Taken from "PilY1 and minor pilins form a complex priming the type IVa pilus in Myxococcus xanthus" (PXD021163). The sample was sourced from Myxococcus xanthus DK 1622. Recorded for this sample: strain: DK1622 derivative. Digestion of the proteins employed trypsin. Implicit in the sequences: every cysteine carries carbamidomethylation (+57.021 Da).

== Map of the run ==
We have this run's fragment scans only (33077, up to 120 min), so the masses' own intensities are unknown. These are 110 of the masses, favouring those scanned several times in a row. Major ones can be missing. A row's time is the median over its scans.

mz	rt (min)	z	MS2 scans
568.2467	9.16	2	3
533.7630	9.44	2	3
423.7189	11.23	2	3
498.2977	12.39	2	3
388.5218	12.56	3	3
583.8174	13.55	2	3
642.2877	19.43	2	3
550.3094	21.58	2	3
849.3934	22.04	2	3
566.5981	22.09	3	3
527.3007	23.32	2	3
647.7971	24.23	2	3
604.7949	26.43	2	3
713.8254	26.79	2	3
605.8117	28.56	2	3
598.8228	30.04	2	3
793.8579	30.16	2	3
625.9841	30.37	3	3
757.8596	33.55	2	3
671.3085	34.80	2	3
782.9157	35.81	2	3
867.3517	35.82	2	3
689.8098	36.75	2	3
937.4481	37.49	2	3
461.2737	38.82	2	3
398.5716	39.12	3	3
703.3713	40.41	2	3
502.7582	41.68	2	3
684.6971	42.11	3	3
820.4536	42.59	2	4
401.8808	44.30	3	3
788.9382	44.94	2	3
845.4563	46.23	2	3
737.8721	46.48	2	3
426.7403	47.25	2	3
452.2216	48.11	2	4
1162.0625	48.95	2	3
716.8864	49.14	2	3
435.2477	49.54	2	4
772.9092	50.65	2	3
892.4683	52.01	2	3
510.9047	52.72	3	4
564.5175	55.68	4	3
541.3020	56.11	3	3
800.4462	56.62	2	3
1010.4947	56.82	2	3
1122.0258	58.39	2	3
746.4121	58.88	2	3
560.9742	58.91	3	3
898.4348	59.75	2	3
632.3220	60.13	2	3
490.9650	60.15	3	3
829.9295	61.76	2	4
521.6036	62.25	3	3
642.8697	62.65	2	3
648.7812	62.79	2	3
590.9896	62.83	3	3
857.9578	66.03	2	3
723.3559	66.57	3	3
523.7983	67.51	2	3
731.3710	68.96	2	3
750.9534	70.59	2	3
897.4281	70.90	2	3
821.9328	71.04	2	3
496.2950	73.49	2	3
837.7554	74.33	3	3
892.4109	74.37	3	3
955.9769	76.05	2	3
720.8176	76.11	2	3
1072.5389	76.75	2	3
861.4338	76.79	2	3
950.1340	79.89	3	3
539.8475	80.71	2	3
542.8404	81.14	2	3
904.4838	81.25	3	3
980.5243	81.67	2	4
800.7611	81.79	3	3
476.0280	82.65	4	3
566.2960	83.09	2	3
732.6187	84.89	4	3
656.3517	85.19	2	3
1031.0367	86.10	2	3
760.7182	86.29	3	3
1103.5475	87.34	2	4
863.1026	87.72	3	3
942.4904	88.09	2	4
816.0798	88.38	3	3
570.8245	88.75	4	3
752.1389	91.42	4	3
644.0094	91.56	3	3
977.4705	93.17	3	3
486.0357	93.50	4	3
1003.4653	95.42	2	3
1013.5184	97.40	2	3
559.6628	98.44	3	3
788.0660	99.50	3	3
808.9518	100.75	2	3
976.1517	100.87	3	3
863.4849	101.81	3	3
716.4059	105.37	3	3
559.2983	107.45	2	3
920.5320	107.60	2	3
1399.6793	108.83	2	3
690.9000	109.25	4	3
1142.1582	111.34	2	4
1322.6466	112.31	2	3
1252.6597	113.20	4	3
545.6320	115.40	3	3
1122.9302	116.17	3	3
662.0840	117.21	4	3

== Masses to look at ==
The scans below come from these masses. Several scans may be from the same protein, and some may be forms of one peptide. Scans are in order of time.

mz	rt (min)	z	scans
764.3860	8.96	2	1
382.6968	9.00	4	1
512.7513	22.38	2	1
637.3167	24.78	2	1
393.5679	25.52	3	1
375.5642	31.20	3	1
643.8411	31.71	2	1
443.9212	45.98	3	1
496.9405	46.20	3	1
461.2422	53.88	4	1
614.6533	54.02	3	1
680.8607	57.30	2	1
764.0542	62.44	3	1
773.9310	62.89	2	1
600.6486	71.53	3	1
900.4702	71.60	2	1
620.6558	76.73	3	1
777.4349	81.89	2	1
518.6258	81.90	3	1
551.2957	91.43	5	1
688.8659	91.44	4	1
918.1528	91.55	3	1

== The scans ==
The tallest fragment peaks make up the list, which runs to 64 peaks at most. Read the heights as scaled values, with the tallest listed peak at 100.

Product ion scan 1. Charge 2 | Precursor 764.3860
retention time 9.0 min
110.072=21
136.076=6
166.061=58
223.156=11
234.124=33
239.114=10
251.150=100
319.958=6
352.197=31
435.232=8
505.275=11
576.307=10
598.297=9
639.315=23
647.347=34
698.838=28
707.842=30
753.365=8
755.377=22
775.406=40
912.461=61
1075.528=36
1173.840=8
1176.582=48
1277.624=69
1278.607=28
Rank 1: IHTTYHQAATATGR
Probability: 99%
Assigned peaks:
m/z 110.072: immonium H
m/z 136.076: immonium Y
m/z 223.156: a2
m/z 239.114: int(HT)
m/z 251.150: b2
m/z 352.197: b3
m/z 435.232: b4-H2O
m/z 505.275: y5
m/z 576.307: y6
m/z 598.297: b11++
m/z 639.315: y12++
m/z 647.347: y7
m/z 698.838: y13-H2O++
m/z 707.842: y13++
m/z 753.365: b6
m/z 755.377: p-H2O++
m/z 775.406: y8
m/z 912.461: y9
m/z 1075.528: y10
m/z 1176.582: y11
m/z 1277.624: y12

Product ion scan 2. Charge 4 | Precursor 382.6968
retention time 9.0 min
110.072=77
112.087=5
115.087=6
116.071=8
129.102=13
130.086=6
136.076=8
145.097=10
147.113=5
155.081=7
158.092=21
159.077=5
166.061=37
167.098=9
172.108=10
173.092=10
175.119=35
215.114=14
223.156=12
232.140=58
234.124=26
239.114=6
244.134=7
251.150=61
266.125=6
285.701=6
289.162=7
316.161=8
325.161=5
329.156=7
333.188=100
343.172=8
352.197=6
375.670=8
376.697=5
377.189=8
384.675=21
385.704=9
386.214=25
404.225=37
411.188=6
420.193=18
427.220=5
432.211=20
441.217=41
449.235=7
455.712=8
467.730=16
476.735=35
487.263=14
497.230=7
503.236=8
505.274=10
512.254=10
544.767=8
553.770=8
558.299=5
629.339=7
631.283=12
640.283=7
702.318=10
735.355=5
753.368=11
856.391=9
The same neutral mass as scan 1, in a different charge state and at about the same time. The peaks in common include that scan's b2, b3, b6 and y5.
Rank 1: IHTTYHQAATATGR
Probability: 99%
Assigned peaks:
m/z 110.072: immonium H
m/z 112.087: immonium R-NH3
m/z 136.076: immonium Y
m/z 145.097: int(AT-CO)
m/z 155.081: int(AT-H2O)
m/z 158.092: y1-NH3
m/z 159.077: int(TG)
m/z 167.098: y3++
m/z 173.092: int(AT)
m/z 175.119: y1
m/z 215.114: y2-NH3
m/z 223.156: a2
m/z 232.140: y2
m/z 239.114: int(HT)
m/z 244.134: y5-H2O++
m/z 251.150: b2
m/z 266.125: int(HQ)
m/z 316.161: y3-NH3
m/z 333.188: y3
m/z 352.197: b3
m/z 377.189: b6++
m/z 386.214: y4-H2O
m/z 404.225: y4
m/z 432.211: b7-H2O++
m/z 441.217: b7++
m/z 467.730: b8-H2O++
m/z 476.735: b8++
m/z 487.263: y5-H2O
m/z 505.274: y5
m/z 512.254: b9++
m/z 553.770: b10-H2O++
m/z 558.299: y6-H2O
m/z 629.339: y7-H2O
m/z 735.355: b6-H2O
m/z 753.368: b6

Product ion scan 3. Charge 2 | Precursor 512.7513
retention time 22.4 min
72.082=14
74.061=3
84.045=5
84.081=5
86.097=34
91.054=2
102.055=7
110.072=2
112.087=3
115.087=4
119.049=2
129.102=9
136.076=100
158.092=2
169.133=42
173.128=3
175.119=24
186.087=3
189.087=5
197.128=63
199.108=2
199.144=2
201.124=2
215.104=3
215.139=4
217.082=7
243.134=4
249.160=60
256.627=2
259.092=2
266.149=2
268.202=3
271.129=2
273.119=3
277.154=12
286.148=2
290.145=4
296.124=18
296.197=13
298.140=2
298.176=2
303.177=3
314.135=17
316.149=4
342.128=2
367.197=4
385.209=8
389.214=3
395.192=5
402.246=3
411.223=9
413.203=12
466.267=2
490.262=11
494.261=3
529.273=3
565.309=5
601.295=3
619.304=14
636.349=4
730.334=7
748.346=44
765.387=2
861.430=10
Rank 1: YLEETVDR
Probability: 99%
Assigned peaks:
m/z 72.082: immonium V
m/z 74.061: immonium T
m/z 84.045: immonium E-H2O
m/z 86.097: immonium L/I
m/z 102.055: immonium E
m/z 112.087: immonium R-NH3
m/z 136.076: immonium Y
m/z 158.092: y1-NH3
m/z 173.128: int(TV-CO)
m/z 175.119: y1
m/z 201.124: int(TV)
m/z 215.104: int(VD)
m/z 215.139: int(LE-CO)
m/z 243.134: int(LE)
m/z 249.160: a2
m/z 259.092: int(EE)
m/z 273.119: y2-NH3
m/z 277.154: b2
m/z 290.145: y2
m/z 298.140: int(TVD-H2O)
m/z 316.149: int(TVD)
m/z 389.214: y3
m/z 490.262: y4
m/z 601.295: y5-H2O
m/z 619.304: y5
m/z 730.334: y6-H2O
m/z 748.346: y6
m/z 861.430: y7
Probable co-eluting peptide: KREDLEEAYVQR (3+), giving y2 303.177, y3 402.246, b4 529.273, y4 565.309, y5 636.349, y6 765.387

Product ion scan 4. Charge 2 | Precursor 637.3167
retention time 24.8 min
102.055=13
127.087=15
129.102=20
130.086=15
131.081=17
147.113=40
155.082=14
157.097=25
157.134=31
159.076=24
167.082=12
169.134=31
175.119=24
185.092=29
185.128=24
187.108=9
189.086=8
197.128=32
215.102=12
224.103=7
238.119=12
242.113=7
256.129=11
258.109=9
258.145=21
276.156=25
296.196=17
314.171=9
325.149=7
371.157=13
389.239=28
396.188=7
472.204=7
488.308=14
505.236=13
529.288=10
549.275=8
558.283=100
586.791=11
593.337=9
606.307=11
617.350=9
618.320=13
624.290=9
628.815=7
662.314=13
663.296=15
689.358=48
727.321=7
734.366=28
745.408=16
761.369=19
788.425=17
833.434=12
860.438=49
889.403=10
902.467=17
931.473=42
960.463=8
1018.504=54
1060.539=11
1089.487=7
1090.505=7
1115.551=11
Rank 1: TGPSADQEVLEK
Probability: 99%
Assigned peaks:
m/z 102.055: immonium E
m/z 127.087: int(GP-CO)
m/z 129.102: y1-H2O
m/z 130.086: y1-NH3
m/z 131.081: a2
m/z 147.113: y1
m/z 155.082: int(GP)
m/z 157.097: int(PS-CO)
m/z 159.076: b2
m/z 167.082: int(PS-H2O)
m/z 185.092: int(PS)
m/z 224.103: int(GPS-H2O)
m/z 238.119: b3-H2O
m/z 242.113: int(GPS)
m/z 256.129: b3
m/z 258.109: int(QE)
m/z 258.145: y2-H2O
m/z 276.156: y2
m/z 325.149: b4-H2O
m/z 371.157: int(PSAD)
m/z 389.239: y3
m/z 396.188: b5-H2O
m/z 472.204: int(DQEV)
m/z 488.308: y4
m/z 549.275: y10-H2O++
m/z 558.283: y10++
m/z 586.791: y11++
m/z 617.350: y5
m/z 745.408: y6
m/z 860.438: y7
m/z 931.473: y8
m/z 1018.504: y9
m/z 1115.551: y10
Probable co-eluting peptide: VDSANVALSQDR (2+), giving y1 175.119, b2 215.102, y4 505.236, y5 618.320, y6 689.358, y7 788.425, y8 902.467, y10 1060.539

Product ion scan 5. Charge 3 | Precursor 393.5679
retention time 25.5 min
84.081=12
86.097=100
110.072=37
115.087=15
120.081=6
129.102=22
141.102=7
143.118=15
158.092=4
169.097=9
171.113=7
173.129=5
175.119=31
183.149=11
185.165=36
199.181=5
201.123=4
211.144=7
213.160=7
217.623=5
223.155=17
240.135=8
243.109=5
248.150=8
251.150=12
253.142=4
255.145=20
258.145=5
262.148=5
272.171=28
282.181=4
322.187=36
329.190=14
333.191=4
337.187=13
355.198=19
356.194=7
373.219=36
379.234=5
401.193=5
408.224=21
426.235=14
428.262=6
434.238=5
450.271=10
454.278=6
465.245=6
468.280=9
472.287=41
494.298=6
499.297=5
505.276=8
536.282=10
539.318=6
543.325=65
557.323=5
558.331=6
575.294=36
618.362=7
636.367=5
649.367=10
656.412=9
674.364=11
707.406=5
Rank 1: EKPAPLAVTPR
Probability: 99%
Assigned peaks:
m/z 84.081: immonium K-NH3
m/z 86.097: immonium L/I
m/z 143.118: int(AV-CO)
m/z 158.092: y1-NH3
m/z 169.097: b3-H2O++
m/z 171.113: int(AV)
m/z 173.129: int(VT-CO)
m/z 175.119: y1
m/z 183.149: int(PL-CO)
m/z 201.123: int(VT)
m/z 211.144: int(PL)
m/z 240.135: b2-H2O
m/z 253.142: b5-H2O++
m/z 255.145: y2-NH3
m/z 258.145: b2
m/z 262.148: b5++
m/z 272.171: y2
m/z 282.181: int(APL)
m/z 337.187: b3-H2O
m/z 355.198: b3
m/z 356.194: y3-NH3
m/z 373.219: y3
m/z 379.234: int(PAPL)
m/z 408.224: b4-H2O
m/z 426.235: b4
m/z 450.271: int(PAPLA)
m/z 454.278: y4-H2O
m/z 472.287: y4
m/z 505.276: b5-H2O
m/z 543.325: y5
m/z 618.362: b6-H2O
m/z 636.367: b6
m/z 656.412: y6
m/z 707.406: b7

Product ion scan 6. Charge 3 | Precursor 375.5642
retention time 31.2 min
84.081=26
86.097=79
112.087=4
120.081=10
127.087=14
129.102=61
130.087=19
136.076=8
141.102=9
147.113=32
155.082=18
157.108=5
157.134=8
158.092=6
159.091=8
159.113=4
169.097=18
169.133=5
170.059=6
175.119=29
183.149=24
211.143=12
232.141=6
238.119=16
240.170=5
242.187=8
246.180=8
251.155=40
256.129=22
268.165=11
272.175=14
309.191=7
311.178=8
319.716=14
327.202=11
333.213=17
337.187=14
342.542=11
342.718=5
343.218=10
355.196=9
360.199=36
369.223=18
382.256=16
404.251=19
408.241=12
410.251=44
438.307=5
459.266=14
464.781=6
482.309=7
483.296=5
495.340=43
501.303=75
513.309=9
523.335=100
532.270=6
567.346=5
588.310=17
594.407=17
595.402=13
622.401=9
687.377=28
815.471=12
Rank 1: VPLKVEVGAGR
Probability: 99%
Assigned peaks:
m/z 84.081: immonium K-NH3
m/z 86.097: immonium L/I
m/z 112.087: immonium R-NH3
m/z 157.108: y1-H2O
m/z 158.092: y1-NH3
m/z 169.133: a2
m/z 175.119: y1
m/z 211.143: b4-NH3++
m/z 232.141: y2
m/z 342.542: y10+++
m/z 360.199: y4
m/z 408.241: y8++
m/z 438.307: b4
m/z 459.266: y5
m/z 464.781: y9++
m/z 513.309: y10++
m/z 567.346: int(PLKVE)
m/z 588.310: y6
m/z 687.377: y7
m/z 815.471: y8

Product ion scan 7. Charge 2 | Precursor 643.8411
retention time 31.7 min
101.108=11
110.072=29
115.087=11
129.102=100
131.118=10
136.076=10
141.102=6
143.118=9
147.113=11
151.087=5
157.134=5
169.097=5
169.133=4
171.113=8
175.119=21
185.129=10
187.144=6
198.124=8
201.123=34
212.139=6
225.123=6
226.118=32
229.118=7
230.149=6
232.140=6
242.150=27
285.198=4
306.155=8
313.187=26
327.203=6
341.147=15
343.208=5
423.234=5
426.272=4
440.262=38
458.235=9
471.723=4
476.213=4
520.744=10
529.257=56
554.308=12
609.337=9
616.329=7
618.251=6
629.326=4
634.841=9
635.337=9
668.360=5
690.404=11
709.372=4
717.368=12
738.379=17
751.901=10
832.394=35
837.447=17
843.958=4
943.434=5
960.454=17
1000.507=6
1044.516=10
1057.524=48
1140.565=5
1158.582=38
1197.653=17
Rank 1: KTGYVETLYGR
Probability: 99%
Assigned peaks:
m/z 101.108: a1
m/z 136.076: immonium Y
m/z 175.119: y1
m/z 212.139: b2-H2O
m/z 230.149: b2
m/z 232.140: y2
m/z 609.337: y5
m/z 634.841: p-H2O++
m/z 635.337: p-NH3++
m/z 738.379: y6
m/z 837.447: y7
m/z 1000.507: y8
m/z 1057.524: y9
m/z 1140.565: y10-H2O
m/z 1158.582: y10
Probable co-eluting peptide: DLPQDYNPPAR (2+), giving b2 229.118, y3 343.208, y4 440.262, y5 554.308, y6 717.368, y7 832.394, y8 960.454

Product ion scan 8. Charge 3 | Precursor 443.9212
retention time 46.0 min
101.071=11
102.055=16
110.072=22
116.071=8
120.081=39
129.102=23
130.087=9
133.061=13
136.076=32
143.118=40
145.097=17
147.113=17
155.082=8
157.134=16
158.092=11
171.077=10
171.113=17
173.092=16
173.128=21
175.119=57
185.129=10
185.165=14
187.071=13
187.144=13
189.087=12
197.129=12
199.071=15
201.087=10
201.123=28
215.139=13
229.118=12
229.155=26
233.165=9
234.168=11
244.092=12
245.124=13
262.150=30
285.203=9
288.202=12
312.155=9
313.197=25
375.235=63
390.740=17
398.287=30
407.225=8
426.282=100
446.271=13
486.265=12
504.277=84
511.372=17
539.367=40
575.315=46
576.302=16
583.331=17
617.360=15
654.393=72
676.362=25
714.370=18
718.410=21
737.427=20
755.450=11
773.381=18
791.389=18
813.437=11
Rank 1: RGVLLDTAELSR
Probability: 99%
Assigned peaks:
m/z 102.055: immonium E
m/z 145.097: int(TA-CO)
m/z 155.082: int(TA-H2O)
m/z 158.092: y1-NH3
m/z 173.092: int(TA)
m/z 173.128: int(LS-CO)
m/z 175.119: y1
m/z 201.087: int(AE)
m/z 201.123: int(LS)
m/z 229.118: int(LD)
m/z 245.124: y2-NH3
m/z 262.150: y2
m/z 285.203: a3
m/z 313.197: b3
m/z 375.235: y3
m/z 398.287: a4
m/z 426.282: b4
m/z 486.265: y4-H2O
m/z 504.277: y4
m/z 511.372: a5
m/z 539.367: b5
m/z 575.315: y5
m/z 654.393: b6
m/z 676.362: y6
m/z 737.427: b7-H2O
m/z 773.381: y7-H2O
m/z 791.389: y7

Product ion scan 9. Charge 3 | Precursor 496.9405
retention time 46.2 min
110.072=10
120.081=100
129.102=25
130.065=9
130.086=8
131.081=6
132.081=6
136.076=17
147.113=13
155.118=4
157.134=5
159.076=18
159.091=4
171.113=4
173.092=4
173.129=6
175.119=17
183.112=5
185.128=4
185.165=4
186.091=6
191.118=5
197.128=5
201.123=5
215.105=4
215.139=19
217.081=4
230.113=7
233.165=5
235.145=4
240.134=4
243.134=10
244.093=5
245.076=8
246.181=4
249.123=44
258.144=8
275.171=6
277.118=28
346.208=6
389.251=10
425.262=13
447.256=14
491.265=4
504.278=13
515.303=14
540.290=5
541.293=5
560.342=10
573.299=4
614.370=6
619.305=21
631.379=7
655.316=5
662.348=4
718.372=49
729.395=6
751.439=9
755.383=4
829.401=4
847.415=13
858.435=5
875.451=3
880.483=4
Rank 1: KAMLAVDEALTAQK
Probability: 99%
Assigned peaks:
m/z 129.102: y1-H2O
m/z 130.086: y1-NH3
m/z 147.113: y1
m/z 183.112: b2-NH3
m/z 258.144: y2-NH3
m/z 275.171: y2
m/z 346.208: y3
m/z 447.256: y4
m/z 491.265: p-NH3+++
m/z 515.303: b5
m/z 560.342: y5
m/z 614.370: b6
m/z 631.379: y6
m/z 729.395: b7
m/z 858.435: b8
m/z 875.451: y8
Probable co-eluting peptide: FEVDDLTR (2+), giving y1 175.119, b2 277.118, y3 389.251, y4 504.278, y5 619.305, y6 718.372, y7 847.415

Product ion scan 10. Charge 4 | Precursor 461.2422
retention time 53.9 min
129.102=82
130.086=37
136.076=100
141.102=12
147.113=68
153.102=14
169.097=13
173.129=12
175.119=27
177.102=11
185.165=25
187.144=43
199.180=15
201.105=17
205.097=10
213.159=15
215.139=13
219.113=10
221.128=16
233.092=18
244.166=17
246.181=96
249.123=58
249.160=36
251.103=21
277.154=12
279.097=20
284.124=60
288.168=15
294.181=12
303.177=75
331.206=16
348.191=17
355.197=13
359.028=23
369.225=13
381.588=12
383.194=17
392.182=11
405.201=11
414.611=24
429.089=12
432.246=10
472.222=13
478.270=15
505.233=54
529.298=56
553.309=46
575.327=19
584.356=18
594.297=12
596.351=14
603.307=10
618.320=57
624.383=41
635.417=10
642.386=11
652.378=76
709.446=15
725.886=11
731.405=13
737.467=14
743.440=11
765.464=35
Rank 1: LYDPMKDVHTLPADVK
Probability: 99%
Assigned peaks:
m/z 129.102: y1-H2O
m/z 130.086: y1-NH3
m/z 136.076: immonium Y
m/z 147.113: y1
m/z 246.181: y2
m/z 249.160: a2
m/z 277.154: b2
m/z 284.124: int(PAD)
m/z 383.194: int(PADV)
m/z 392.182: b3
m/z 432.246: y4
m/z 472.222: int(DPMK)
m/z 529.298: y5
m/z 642.386: y6
m/z 725.886: y13++

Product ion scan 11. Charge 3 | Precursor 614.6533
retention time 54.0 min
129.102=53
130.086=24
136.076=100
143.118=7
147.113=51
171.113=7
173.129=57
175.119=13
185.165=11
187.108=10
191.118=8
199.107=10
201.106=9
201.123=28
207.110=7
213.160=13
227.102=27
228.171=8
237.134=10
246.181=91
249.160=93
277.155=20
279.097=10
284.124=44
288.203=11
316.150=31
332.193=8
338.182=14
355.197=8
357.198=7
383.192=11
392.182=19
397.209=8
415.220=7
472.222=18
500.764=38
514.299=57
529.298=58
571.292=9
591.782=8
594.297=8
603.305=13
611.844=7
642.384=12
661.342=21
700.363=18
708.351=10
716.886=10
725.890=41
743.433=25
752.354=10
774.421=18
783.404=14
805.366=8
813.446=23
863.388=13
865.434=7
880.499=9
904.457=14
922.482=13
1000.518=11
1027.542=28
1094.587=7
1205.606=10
The same neutral mass as scan 10, in a different charge state and at about the same time. The peaks in common include that scan's b2, b3, y1, y2, y5, y6 and y13++.
Rank 1: LYDPMKDVHTLPADVK
Probability: 99%
Assigned peaks:
m/z 129.102: y1-H2O
m/z 130.086: y1-NH3
m/z 136.076: immonium Y
m/z 147.113: y1
m/z 228.171: y2-H2O
m/z 237.134: int(VH)
m/z 246.181: y2
m/z 249.160: a2
m/z 277.155: b2
m/z 279.097: int(YD)
m/z 284.124: int(PAD)
m/z 338.182: int(VHT)
m/z 357.198: int(PMK)
m/z 383.192: int(PADV)
m/z 392.182: b3
m/z 397.209: int(LPAD)
m/z 415.220: y4-NH3
m/z 472.222: int(DPMK)
m/z 529.298: y5
m/z 571.292: int(PMKDV)
m/z 591.782: b10-H2O++
m/z 611.844: y11++
m/z 642.384: y6
m/z 708.351: int(PMKDVH)
m/z 716.886: y13-H2O++
m/z 725.890: y13++
m/z 743.433: y7
m/z 783.404: y14++
m/z 1094.587: y10

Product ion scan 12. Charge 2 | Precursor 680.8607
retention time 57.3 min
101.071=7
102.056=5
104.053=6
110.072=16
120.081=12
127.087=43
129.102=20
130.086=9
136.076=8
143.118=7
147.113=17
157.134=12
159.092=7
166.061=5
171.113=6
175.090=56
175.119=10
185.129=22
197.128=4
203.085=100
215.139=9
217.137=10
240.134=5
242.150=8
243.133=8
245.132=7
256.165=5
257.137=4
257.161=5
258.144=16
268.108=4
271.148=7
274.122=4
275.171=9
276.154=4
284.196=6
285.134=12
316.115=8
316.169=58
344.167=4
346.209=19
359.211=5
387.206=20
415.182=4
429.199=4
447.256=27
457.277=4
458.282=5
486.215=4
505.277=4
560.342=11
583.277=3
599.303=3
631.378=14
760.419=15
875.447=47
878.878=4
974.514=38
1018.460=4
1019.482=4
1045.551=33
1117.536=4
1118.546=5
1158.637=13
Relative to scan 9, this peptide measures about 128.09 Da lighter. The peaks in common include that scan's y1, y2, y3, y4, y5, y6 and y8. Moved by the same mass: scan 9's b5 to 387.206 (b4 here).
Rank 1: AMLAVDEALTAQK
Probability: 99%
Assigned peaks:
m/z 101.071: immonium Q
m/z 102.056: immonium E
m/z 104.053: immonium M
m/z 129.102: y1-H2O
m/z 130.086: y1-NH3
m/z 143.118: int(AV-CO)
m/z 147.113: y1
m/z 157.134: int(LA-CO)
m/z 171.113: int(AV)
m/z 175.090: a2
m/z 185.129: int(LA)
m/z 197.128: int(LT-H2O)
m/z 203.085: b2
m/z 215.139: int(LT)
m/z 217.137: int(ML-CO)
m/z 245.132: int(ML)
m/z 257.161: y2-H2O
m/z 258.144: y2-NH3
m/z 275.171: y2
m/z 284.196: int(LAV)
m/z 316.115: int(DEA)
m/z 316.169: b3
m/z 346.209: y3
m/z 359.211: a4
m/z 387.206: b4
m/z 415.182: int(AVDE)
m/z 429.199: int(DEAL)
m/z 447.256: y4
m/z 560.342: y5
m/z 631.378: y6
m/z 760.419: y7
m/z 875.447: y8
m/z 974.514: y9
m/z 1045.551: y10
m/z 1158.637: y11

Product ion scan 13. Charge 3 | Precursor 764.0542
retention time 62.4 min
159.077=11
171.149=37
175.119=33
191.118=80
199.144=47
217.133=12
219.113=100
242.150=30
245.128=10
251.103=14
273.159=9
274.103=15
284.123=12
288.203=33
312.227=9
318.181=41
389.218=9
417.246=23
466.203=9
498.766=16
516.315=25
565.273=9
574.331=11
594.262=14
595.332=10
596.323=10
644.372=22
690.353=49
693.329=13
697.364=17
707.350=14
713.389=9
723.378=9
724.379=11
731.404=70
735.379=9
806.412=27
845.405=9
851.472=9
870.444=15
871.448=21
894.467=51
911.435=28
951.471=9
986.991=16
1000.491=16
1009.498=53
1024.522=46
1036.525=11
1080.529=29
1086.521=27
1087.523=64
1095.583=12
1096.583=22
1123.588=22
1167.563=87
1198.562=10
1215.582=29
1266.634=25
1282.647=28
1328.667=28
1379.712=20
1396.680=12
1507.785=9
Rank 1: AFVAAEGHQLVSADYSQVELR
Probability: 99%
Assigned peaks:
m/z 159.077: int(SA)
m/z 175.119: y1
m/z 191.118: a2
m/z 219.113: b2
m/z 242.150: int(QL)
m/z 251.103: int(YS)
m/z 274.103: int(SAD)
m/z 288.203: y2
m/z 318.181: b3
m/z 389.218: b4
m/z 417.246: y3
m/z 516.315: y4
m/z 644.372: y5
m/z 713.389: y6-H2O
m/z 731.404: y6
m/z 894.467: y7
m/z 911.435: b9
m/z 951.471: y17++
m/z 986.991: y18++
m/z 1009.498: y8
m/z 1024.522: b10
m/z 1036.525: y19++
m/z 1080.529: y9
m/z 1123.588: b11
m/z 1167.563: y10
m/z 1266.634: y11
m/z 1379.712: y12
m/z 1396.680: b14
m/z 1507.785: y13
Probable co-eluting peptide: VVLQSEFQATTFR (2+), giving b2 199.144, b3 312.227, y6 723.378, y7 870.444, y9 1086.521

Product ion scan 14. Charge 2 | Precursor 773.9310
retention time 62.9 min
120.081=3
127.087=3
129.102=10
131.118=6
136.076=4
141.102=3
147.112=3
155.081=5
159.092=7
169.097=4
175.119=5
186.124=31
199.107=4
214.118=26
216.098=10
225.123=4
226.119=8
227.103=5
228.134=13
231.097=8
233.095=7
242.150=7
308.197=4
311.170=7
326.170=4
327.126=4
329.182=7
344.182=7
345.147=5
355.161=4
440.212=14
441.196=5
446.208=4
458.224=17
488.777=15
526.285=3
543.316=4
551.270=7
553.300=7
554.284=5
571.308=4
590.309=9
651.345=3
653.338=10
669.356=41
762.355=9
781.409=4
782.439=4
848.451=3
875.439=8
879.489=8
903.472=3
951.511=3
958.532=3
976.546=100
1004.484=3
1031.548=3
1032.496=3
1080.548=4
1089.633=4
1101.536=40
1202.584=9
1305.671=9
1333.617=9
Rank 1: LNTELPPLPPAAEGK
Probability: 99%
Assigned peaks:
m/z 129.102: y1-H2O
m/z 141.102: int(PA-CO)
m/z 147.112: y1
m/z 169.097: int(PA)
m/z 186.124: y2-H2O
m/z 216.098: int(NT)
m/z 228.134: b2
m/z 231.097: int(TE)
m/z 308.197: int(LPP)
m/z 311.170: b3-H2O
m/z 326.170: int(TEL-H2O)
m/z 329.182: b3
m/z 344.182: int(TEL)
m/z 440.212: b4-H2O
m/z 441.196: b4-NH3
m/z 458.224: b4
m/z 488.777: y10++
m/z 543.316: a5
m/z 553.300: b5-H2O
m/z 554.284: b5-NH3
m/z 571.308: b5
m/z 669.356: y7
m/z 782.439: y8
m/z 879.489: y9
m/z 958.532: b9-NH3
m/z 976.546: y10
m/z 1089.633: y11
Probable co-eluting peptide: NVMTPELGDALCAR (2+), giving y1 175.119, b2 214.118, b4 446.208, y5 590.309, y7 762.355, y8 875.439, y9 1004.484, y10 1101.536, y11 1202.584, y12 1333.617

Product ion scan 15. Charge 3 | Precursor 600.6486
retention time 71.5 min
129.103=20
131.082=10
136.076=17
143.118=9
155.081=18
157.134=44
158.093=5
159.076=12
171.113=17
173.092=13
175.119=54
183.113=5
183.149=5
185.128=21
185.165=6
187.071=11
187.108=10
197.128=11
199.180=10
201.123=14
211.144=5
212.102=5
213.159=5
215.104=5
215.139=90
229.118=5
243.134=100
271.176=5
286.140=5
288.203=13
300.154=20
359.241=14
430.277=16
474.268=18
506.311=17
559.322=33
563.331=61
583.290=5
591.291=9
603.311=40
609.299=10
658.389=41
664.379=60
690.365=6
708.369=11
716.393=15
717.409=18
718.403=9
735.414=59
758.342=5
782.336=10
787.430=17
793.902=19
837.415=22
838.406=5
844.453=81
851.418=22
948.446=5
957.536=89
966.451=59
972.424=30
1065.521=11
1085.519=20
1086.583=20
Rank 1: ALADHTVEEVATGFAIR
Probability: 99%
Assigned peaks:
m/z 157.134: a2
m/z 158.093: y1-NH3
m/z 175.119: y1
m/z 185.128: b2
m/z 271.176: y2-NH3
m/z 288.203: y2
m/z 300.154: int(LAD)
m/z 359.241: y3
m/z 506.311: y4
m/z 563.331: y5
m/z 591.291: b6-H2O
m/z 609.299: b6
m/z 664.379: y6
m/z 690.365: b7-H2O
m/z 708.369: b7
m/z 717.409: y7-H2O
m/z 735.414: y7
m/z 837.415: b8
m/z 948.446: b9-H2O
m/z 966.451: b9
m/z 1065.521: b10

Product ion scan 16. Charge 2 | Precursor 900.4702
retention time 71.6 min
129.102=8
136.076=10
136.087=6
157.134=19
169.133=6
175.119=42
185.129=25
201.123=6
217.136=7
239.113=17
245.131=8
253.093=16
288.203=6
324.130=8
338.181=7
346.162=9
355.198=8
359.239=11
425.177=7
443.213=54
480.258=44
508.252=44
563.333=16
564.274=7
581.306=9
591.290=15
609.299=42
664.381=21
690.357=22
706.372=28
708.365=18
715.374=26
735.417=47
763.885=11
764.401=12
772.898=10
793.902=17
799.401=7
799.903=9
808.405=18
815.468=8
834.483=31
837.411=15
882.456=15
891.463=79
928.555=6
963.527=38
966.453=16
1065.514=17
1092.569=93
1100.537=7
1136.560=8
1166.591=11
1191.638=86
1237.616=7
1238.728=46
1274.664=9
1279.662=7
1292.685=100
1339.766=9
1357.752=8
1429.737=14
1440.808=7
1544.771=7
Same neutral mass as scan 15, at another charge and at about the same time. The peaks in common include scan 15's b9, b10, y1, y2, y3, y5, y6 and y7.
Rank 1: ALADHTVEEVATGFAIR
Probability: 99%
Assigned peaks:
m/z 157.134: a2
m/z 175.119: y1
m/z 185.129: b2
m/z 201.123: int(TV)
m/z 239.113: int(HT)
m/z 253.093: int(DH)
m/z 288.203: y2
m/z 324.130: int(ADH)
m/z 338.181: int(HTV)
m/z 359.239: y3
m/z 425.177: int(ADHT)
m/z 480.258: a5
m/z 508.252: b5
m/z 563.333: y5
m/z 581.306: a6
m/z 591.290: b6-H2O
m/z 609.299: b6
m/z 664.381: y6
m/z 690.357: b7-H2O
m/z 706.372: y13-H2O++
m/z 708.365: b7
m/z 715.374: y13++
m/z 735.417: y7
m/z 763.885: y14-H2O++
m/z 799.401: y15-H2O++
m/z 799.903: y15-H2O++ 13C
m/z 808.405: y15++
m/z 834.483: y8
m/z 837.411: b8
m/z 891.463: p-H2O++
m/z 963.527: y9
m/z 966.453: b9
m/z 1065.514: b10
m/z 1092.569: y10
m/z 1136.560: b11
m/z 1191.638: y11
m/z 1237.616: b12
m/z 1274.664: y12-H2O
m/z 1292.685: y12
m/z 1429.737: y13
m/z 1544.771: y14

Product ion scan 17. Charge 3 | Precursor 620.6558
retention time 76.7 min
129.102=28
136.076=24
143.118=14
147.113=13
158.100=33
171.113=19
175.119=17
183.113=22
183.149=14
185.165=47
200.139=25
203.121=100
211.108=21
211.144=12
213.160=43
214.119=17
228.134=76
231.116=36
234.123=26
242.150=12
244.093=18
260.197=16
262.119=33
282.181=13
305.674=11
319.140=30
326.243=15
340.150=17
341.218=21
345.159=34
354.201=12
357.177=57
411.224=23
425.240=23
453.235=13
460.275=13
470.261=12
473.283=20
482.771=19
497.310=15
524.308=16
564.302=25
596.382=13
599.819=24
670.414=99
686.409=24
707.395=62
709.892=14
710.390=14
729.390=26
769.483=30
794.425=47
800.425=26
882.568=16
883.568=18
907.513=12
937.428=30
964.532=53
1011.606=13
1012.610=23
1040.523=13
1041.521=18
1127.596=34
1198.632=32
Rank 1: MVNFGIAYGLSPHGLGAR
Probability: 99%
Assigned peaks:
m/z 136.076: immonium Y
m/z 175.119: y1
m/z 203.121: a2
m/z 231.116: b2
m/z 242.150: int(GIA)
m/z 305.674: y6++
m/z 319.140: int(NFG)
m/z 345.159: b3
m/z 354.201: y7++
m/z 473.283: y5
m/z 482.771: y10++
m/z 564.302: y11++
m/z 599.819: y12++
m/z 707.395: y7
m/z 794.425: y8
m/z 907.513: y9
m/z 964.532: y10
m/z 1127.596: y11
m/z 1198.632: y12
Probable co-eluting peptide: LNELVPLAELK (2+), giving y1 147.113, b2 228.134, y2 260.197, b3 357.177, y4 460.275, b4 470.261, y6 670.414, y7 769.483, y8 882.568, y9 1011.606

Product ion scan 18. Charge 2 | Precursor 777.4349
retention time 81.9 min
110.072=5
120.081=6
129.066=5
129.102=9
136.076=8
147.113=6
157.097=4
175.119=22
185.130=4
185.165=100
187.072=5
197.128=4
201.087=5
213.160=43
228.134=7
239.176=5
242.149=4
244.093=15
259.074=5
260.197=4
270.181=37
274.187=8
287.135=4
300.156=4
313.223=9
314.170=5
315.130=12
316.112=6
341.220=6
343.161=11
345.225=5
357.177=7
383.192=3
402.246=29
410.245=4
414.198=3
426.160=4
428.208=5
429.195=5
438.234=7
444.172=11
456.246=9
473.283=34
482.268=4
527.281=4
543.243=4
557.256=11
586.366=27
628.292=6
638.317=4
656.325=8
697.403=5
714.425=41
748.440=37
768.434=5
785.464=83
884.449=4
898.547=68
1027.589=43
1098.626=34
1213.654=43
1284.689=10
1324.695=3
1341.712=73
Rank 1: LVGADAELAQLAGAVR
Probability: 99%
Assigned peaks:
m/z 129.066: int(GA)
m/z 129.102: int(VG-CO)
m/z 157.097: int(VG)
m/z 175.119: y1
m/z 185.130: int(LA)
m/z 185.165: a2
m/z 187.072: int(AD)
m/z 201.087: int(AE)
m/z 213.160: b2
m/z 228.134: int(VGA)
m/z 242.149: int(QL)
m/z 244.093: int(GAD)
m/z 270.181: b3
m/z 274.187: y2
m/z 313.223: a4
m/z 314.170: int(AEL)
m/z 315.130: int(GADA)
m/z 316.112: int(DAE)
m/z 341.220: b4
m/z 343.161: int(VGAD)
m/z 345.225: y3
m/z 402.246: y4
m/z 429.195: int(DAEL)
m/z 438.234: b5-H2O
m/z 456.246: b5
m/z 473.283: y5
m/z 527.281: b6
m/z 586.366: y6
m/z 638.317: b7-H2O
m/z 656.325: b7
m/z 697.403: y7-NH3
m/z 714.425: y7
m/z 768.434: p-H2O++
m/z 785.464: y8
m/z 898.547: y9
m/z 1027.589: y10
m/z 1098.626: y11
m/z 1213.654: y12
m/z 1284.689: y13
m/z 1324.695: y14-NH3
m/z 1341.712: y14

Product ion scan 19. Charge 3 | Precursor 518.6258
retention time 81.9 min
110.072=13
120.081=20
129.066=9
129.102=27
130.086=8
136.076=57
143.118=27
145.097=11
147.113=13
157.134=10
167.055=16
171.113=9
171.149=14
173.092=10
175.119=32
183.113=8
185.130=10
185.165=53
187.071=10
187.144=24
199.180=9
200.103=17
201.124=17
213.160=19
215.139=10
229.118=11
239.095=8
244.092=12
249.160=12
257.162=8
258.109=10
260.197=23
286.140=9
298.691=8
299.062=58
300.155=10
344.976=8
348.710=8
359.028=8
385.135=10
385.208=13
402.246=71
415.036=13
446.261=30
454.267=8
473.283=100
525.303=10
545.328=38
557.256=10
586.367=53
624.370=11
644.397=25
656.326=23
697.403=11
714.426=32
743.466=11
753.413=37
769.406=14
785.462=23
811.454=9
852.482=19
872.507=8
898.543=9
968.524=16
Same neutral mass as scan 18, in a different charge state and at about the same time. Shared peaks include scan 18's b7, y1, y4, y5, y6, y7, y8 and y9.
Rank 1: LVGADAELAQLAGAVR
Probability: 99%
Assigned peaks:
m/z 175.119: y1
m/z 185.165: a2
m/z 200.103: int(AGA)
m/z 213.160: b2
m/z 244.092: int(GAD)
m/z 257.162: y2-NH3
m/z 258.109: int(ADA)
m/z 385.208: int(AELA)
m/z 402.246: y4
m/z 473.283: y5
m/z 586.367: y6
m/z 656.326: b7
m/z 697.403: y7-NH3
m/z 714.426: y7
m/z 769.406: b8
m/z 785.462: y8
m/z 898.543: y9

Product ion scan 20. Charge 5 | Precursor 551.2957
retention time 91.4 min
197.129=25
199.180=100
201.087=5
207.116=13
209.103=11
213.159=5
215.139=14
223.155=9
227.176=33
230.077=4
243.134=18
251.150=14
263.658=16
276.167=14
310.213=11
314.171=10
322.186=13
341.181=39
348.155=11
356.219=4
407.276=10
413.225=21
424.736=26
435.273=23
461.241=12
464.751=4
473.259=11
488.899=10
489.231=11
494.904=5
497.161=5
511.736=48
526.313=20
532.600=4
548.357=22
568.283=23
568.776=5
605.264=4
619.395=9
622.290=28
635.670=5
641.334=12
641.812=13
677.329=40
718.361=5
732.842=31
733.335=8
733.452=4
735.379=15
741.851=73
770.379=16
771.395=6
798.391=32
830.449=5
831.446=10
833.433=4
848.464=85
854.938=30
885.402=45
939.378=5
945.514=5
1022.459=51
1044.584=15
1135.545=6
Rank 1: LLAHIANDPVLIEAFLHDEDIHTR
Probability: 99%
Assigned peaks:
m/z 197.129: int(PV)
m/z 199.180: a2
m/z 201.087: int(EA)
m/z 207.116: y3++
m/z 209.103: int(AH)
m/z 213.159: int(VL)
m/z 215.139: int(IE-CO)
m/z 223.155: int(HI-CO)
m/z 227.176: b2
m/z 230.077: int(ND)
m/z 243.134: int(IE)
m/z 251.150: int(HI)
m/z 263.658: y4++
m/z 276.167: y2
m/z 310.213: int(PVL)
m/z 314.171: int(IEA)
m/z 322.186: int(LAH)
m/z 348.155: int(EAF)
m/z 356.219: int(LIE)
m/z 407.276: a4
m/z 413.225: y3
m/z 424.736: b8++
m/z 435.273: b4
m/z 461.241: int(IEAF)
m/z 464.751: b9-NH3++
m/z 473.259: b9++
m/z 494.904: y12+++
m/z 497.161: int(HDED)
m/z 511.736: y8++
m/z 526.313: y4
m/z 532.600: y13+++
m/z 548.357: b5
m/z 568.283: y9++
m/z 619.395: b6
m/z 635.670: y16+++
m/z 641.334: y5
m/z 641.812: y10++
m/z 677.329: y11++
m/z 732.842: y12-H2O++
m/z 733.335: y12-NH3++
m/z 741.851: y12++
m/z 770.379: y6
m/z 798.391: y13++
m/z 830.449: b8-H2O
m/z 831.446: b8-NH3
m/z 848.464: b8
m/z 854.938: y14++
m/z 885.402: y7
m/z 945.514: b9
m/z 1022.459: y8
m/z 1044.584: b10
m/z 1135.545: y9

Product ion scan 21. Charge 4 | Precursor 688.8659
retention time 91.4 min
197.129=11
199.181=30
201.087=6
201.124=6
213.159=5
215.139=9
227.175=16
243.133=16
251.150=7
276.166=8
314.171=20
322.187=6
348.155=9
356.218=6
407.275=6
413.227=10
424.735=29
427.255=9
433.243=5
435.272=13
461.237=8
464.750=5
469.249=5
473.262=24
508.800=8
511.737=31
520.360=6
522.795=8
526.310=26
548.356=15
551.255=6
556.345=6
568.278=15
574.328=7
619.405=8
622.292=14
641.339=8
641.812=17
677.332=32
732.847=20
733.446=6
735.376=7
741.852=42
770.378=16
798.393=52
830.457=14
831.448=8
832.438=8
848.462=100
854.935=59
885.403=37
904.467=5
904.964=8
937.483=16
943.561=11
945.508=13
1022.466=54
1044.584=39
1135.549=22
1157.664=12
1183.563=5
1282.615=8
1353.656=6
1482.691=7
The same neutral mass as scan 20, in a different charge state and at about the same time. Recurring here: scan 20's y8++, y9, y9++, y10++, y11++, y12++, y13++ and y14++.
Rank 1: LLAHIANDPVLIEAFLHDEDIHTR
Probability: 99%
Assigned peaks:
m/z 197.129: int(PV)
m/z 199.181: a2
m/z 201.087: int(EA)
m/z 213.159: int(VL)
m/z 215.139: int(IE-CO)
m/z 227.175: b2
m/z 243.133: int(IE)
m/z 251.150: int(HI)
m/z 276.166: y2
m/z 314.171: int(IEA)
m/z 322.187: int(LAH)
m/z 348.155: int(EAF)
m/z 356.218: int(LIE)
m/z 407.275: a4
m/z 413.227: y3
m/z 424.735: b8++
m/z 427.255: int(LIEA)
m/z 435.272: b4
m/z 461.237: int(IEAF)
m/z 464.750: b9-NH3++
m/z 473.262: b9++
m/z 511.737: y8++
m/z 520.360: a5
m/z 522.795: b10++
m/z 526.310: y4
m/z 548.356: b5
m/z 568.278: y9++
m/z 641.339: y5
m/z 641.812: y10++
m/z 677.332: y11++
m/z 732.847: y12-H2O++
m/z 741.852: y12++
m/z 770.378: y6
m/z 798.393: y13++
m/z 830.457: b8-H2O
m/z 848.462: b8
m/z 854.935: y14++
m/z 885.403: y7
m/z 904.467: y15++
m/z 904.964: y15++ 13C
m/z 945.508: b9
m/z 1022.466: y8
m/z 1044.584: b10
m/z 1135.549: y9
m/z 1157.664: b11
m/z 1282.615: y10
m/z 1353.656: y11
m/z 1482.691: y12

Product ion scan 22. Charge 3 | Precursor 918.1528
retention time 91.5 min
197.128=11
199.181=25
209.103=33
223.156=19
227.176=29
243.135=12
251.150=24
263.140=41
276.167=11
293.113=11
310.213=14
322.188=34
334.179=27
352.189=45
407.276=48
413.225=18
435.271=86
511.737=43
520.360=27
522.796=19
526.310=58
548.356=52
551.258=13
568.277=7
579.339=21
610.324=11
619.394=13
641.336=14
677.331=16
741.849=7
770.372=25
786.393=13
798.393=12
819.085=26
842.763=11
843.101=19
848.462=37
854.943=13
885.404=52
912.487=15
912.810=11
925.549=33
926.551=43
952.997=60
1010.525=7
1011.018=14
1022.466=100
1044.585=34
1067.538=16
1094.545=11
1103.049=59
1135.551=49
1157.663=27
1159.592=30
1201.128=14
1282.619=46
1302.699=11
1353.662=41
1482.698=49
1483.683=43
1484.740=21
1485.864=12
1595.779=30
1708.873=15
The same neutral mass as scan 21, in a different charge state and at about the same time. The peaks in common include that scan's y9++, y10, y11, y11++, y12, y12++, y13++ and y14++.
Rank 1: LLAHIANDPVLIEAFLHDEDIHTR
Probability: 99%
Assigned peaks:
m/z 197.128: int(PV)
m/z 199.181: a2
m/z 209.103: int(AH)
m/z 223.156: int(HI-CO)
m/z 227.176: b2
m/z 243.135: int(IE)
m/z 251.150: int(HI)
m/z 276.167: y2
m/z 310.213: int(PVL)
m/z 322.188: int(LAH)
m/z 407.276: a4
m/z 413.225: y3
m/z 435.271: b4
m/z 511.737: y8++
m/z 520.360: a5
m/z 522.796: b10++
m/z 526.310: y4
m/z 548.356: b5
m/z 568.277: y9++
m/z 579.339: b11++
m/z 619.394: b6
m/z 641.336: y5
m/z 677.331: y11++
m/z 741.849: y12++
m/z 770.372: y6
m/z 798.393: y13++
m/z 819.085: y21+++
m/z 842.763: y22+++
m/z 843.101: y22+++ 13C
m/z 848.462: b8
m/z 854.943: y14++
m/z 885.404: y7
m/z 952.997: y16++
m/z 1022.466: y8
m/z 1044.585: b10
m/z 1067.538: y18++
m/z 1094.545: y19-NH3++
m/z 1103.049: y19++
m/z 1135.551: y9
m/z 1157.663: b11
m/z 1159.592: y20++
m/z 1282.619: y10
m/z 1353.662: y11
m/z 1482.698: y12
m/z 1595.779: y13
m/z 1708.873: y14

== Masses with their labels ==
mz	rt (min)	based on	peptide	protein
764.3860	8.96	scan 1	IHTTYHQAATATGR	polA
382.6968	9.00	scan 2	IHTTYHQAATATGR	polA
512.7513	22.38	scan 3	YLEETVDR	polA
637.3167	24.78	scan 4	TGPSADQEVLEK	polA
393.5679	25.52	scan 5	EKPAPLAVTPR	polA
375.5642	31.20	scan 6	VPLKVEVGAGR	polA
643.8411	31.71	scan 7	KTGYVETLYGR	polA
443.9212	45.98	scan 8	RGVLLDTAELSR	polA
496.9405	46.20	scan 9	KAMLAVDEALTAQK	polA
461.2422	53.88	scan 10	LYDPMKDVHTLPADVK	polA
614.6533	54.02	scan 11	LYDPMKDVHTLPADVK	polA
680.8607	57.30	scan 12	AMLAVDEALTAQK	polA
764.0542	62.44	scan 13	AFVAAEGHQLVSADYSQVELR	polA
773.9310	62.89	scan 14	LNTELPPLPPAAEGK	polA
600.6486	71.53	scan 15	ALADHTVEEVATGFAIR	polA
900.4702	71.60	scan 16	ALADHTVEEVATGFAIR	polA
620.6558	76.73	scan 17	MVNFGIAYGLSPHGLGAR	polA
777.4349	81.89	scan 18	LVGADAELAQLAGAVR	polA
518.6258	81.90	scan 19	LVGADAELAQLAGAVR	polA
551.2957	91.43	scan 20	LLAHIANDPVLIEAFLHDEDIHTR	polA
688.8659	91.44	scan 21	LLAHIANDPVLIEAFLHDEDIHTR	polA
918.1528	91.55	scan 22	LLAHIANDPVLIEAFLHDEDIHTR	polA

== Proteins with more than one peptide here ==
- Scans 1, 2, 3, 4, 5, 6, 7, 8, 9, 10, 11, 12, 13, 14, 15, 16, 17, 18, 19, 20, 21 and 22: 16 peptides of DNA polymerase I (polA, Q1D7R1). These scans cover residues 155-170, 304-330, 447-461, 468-484, 525-536, 586-597, 635-648, 672-716, 739-756, 781-788, 791-801, 838-851 and 892-902 of its 908 residues.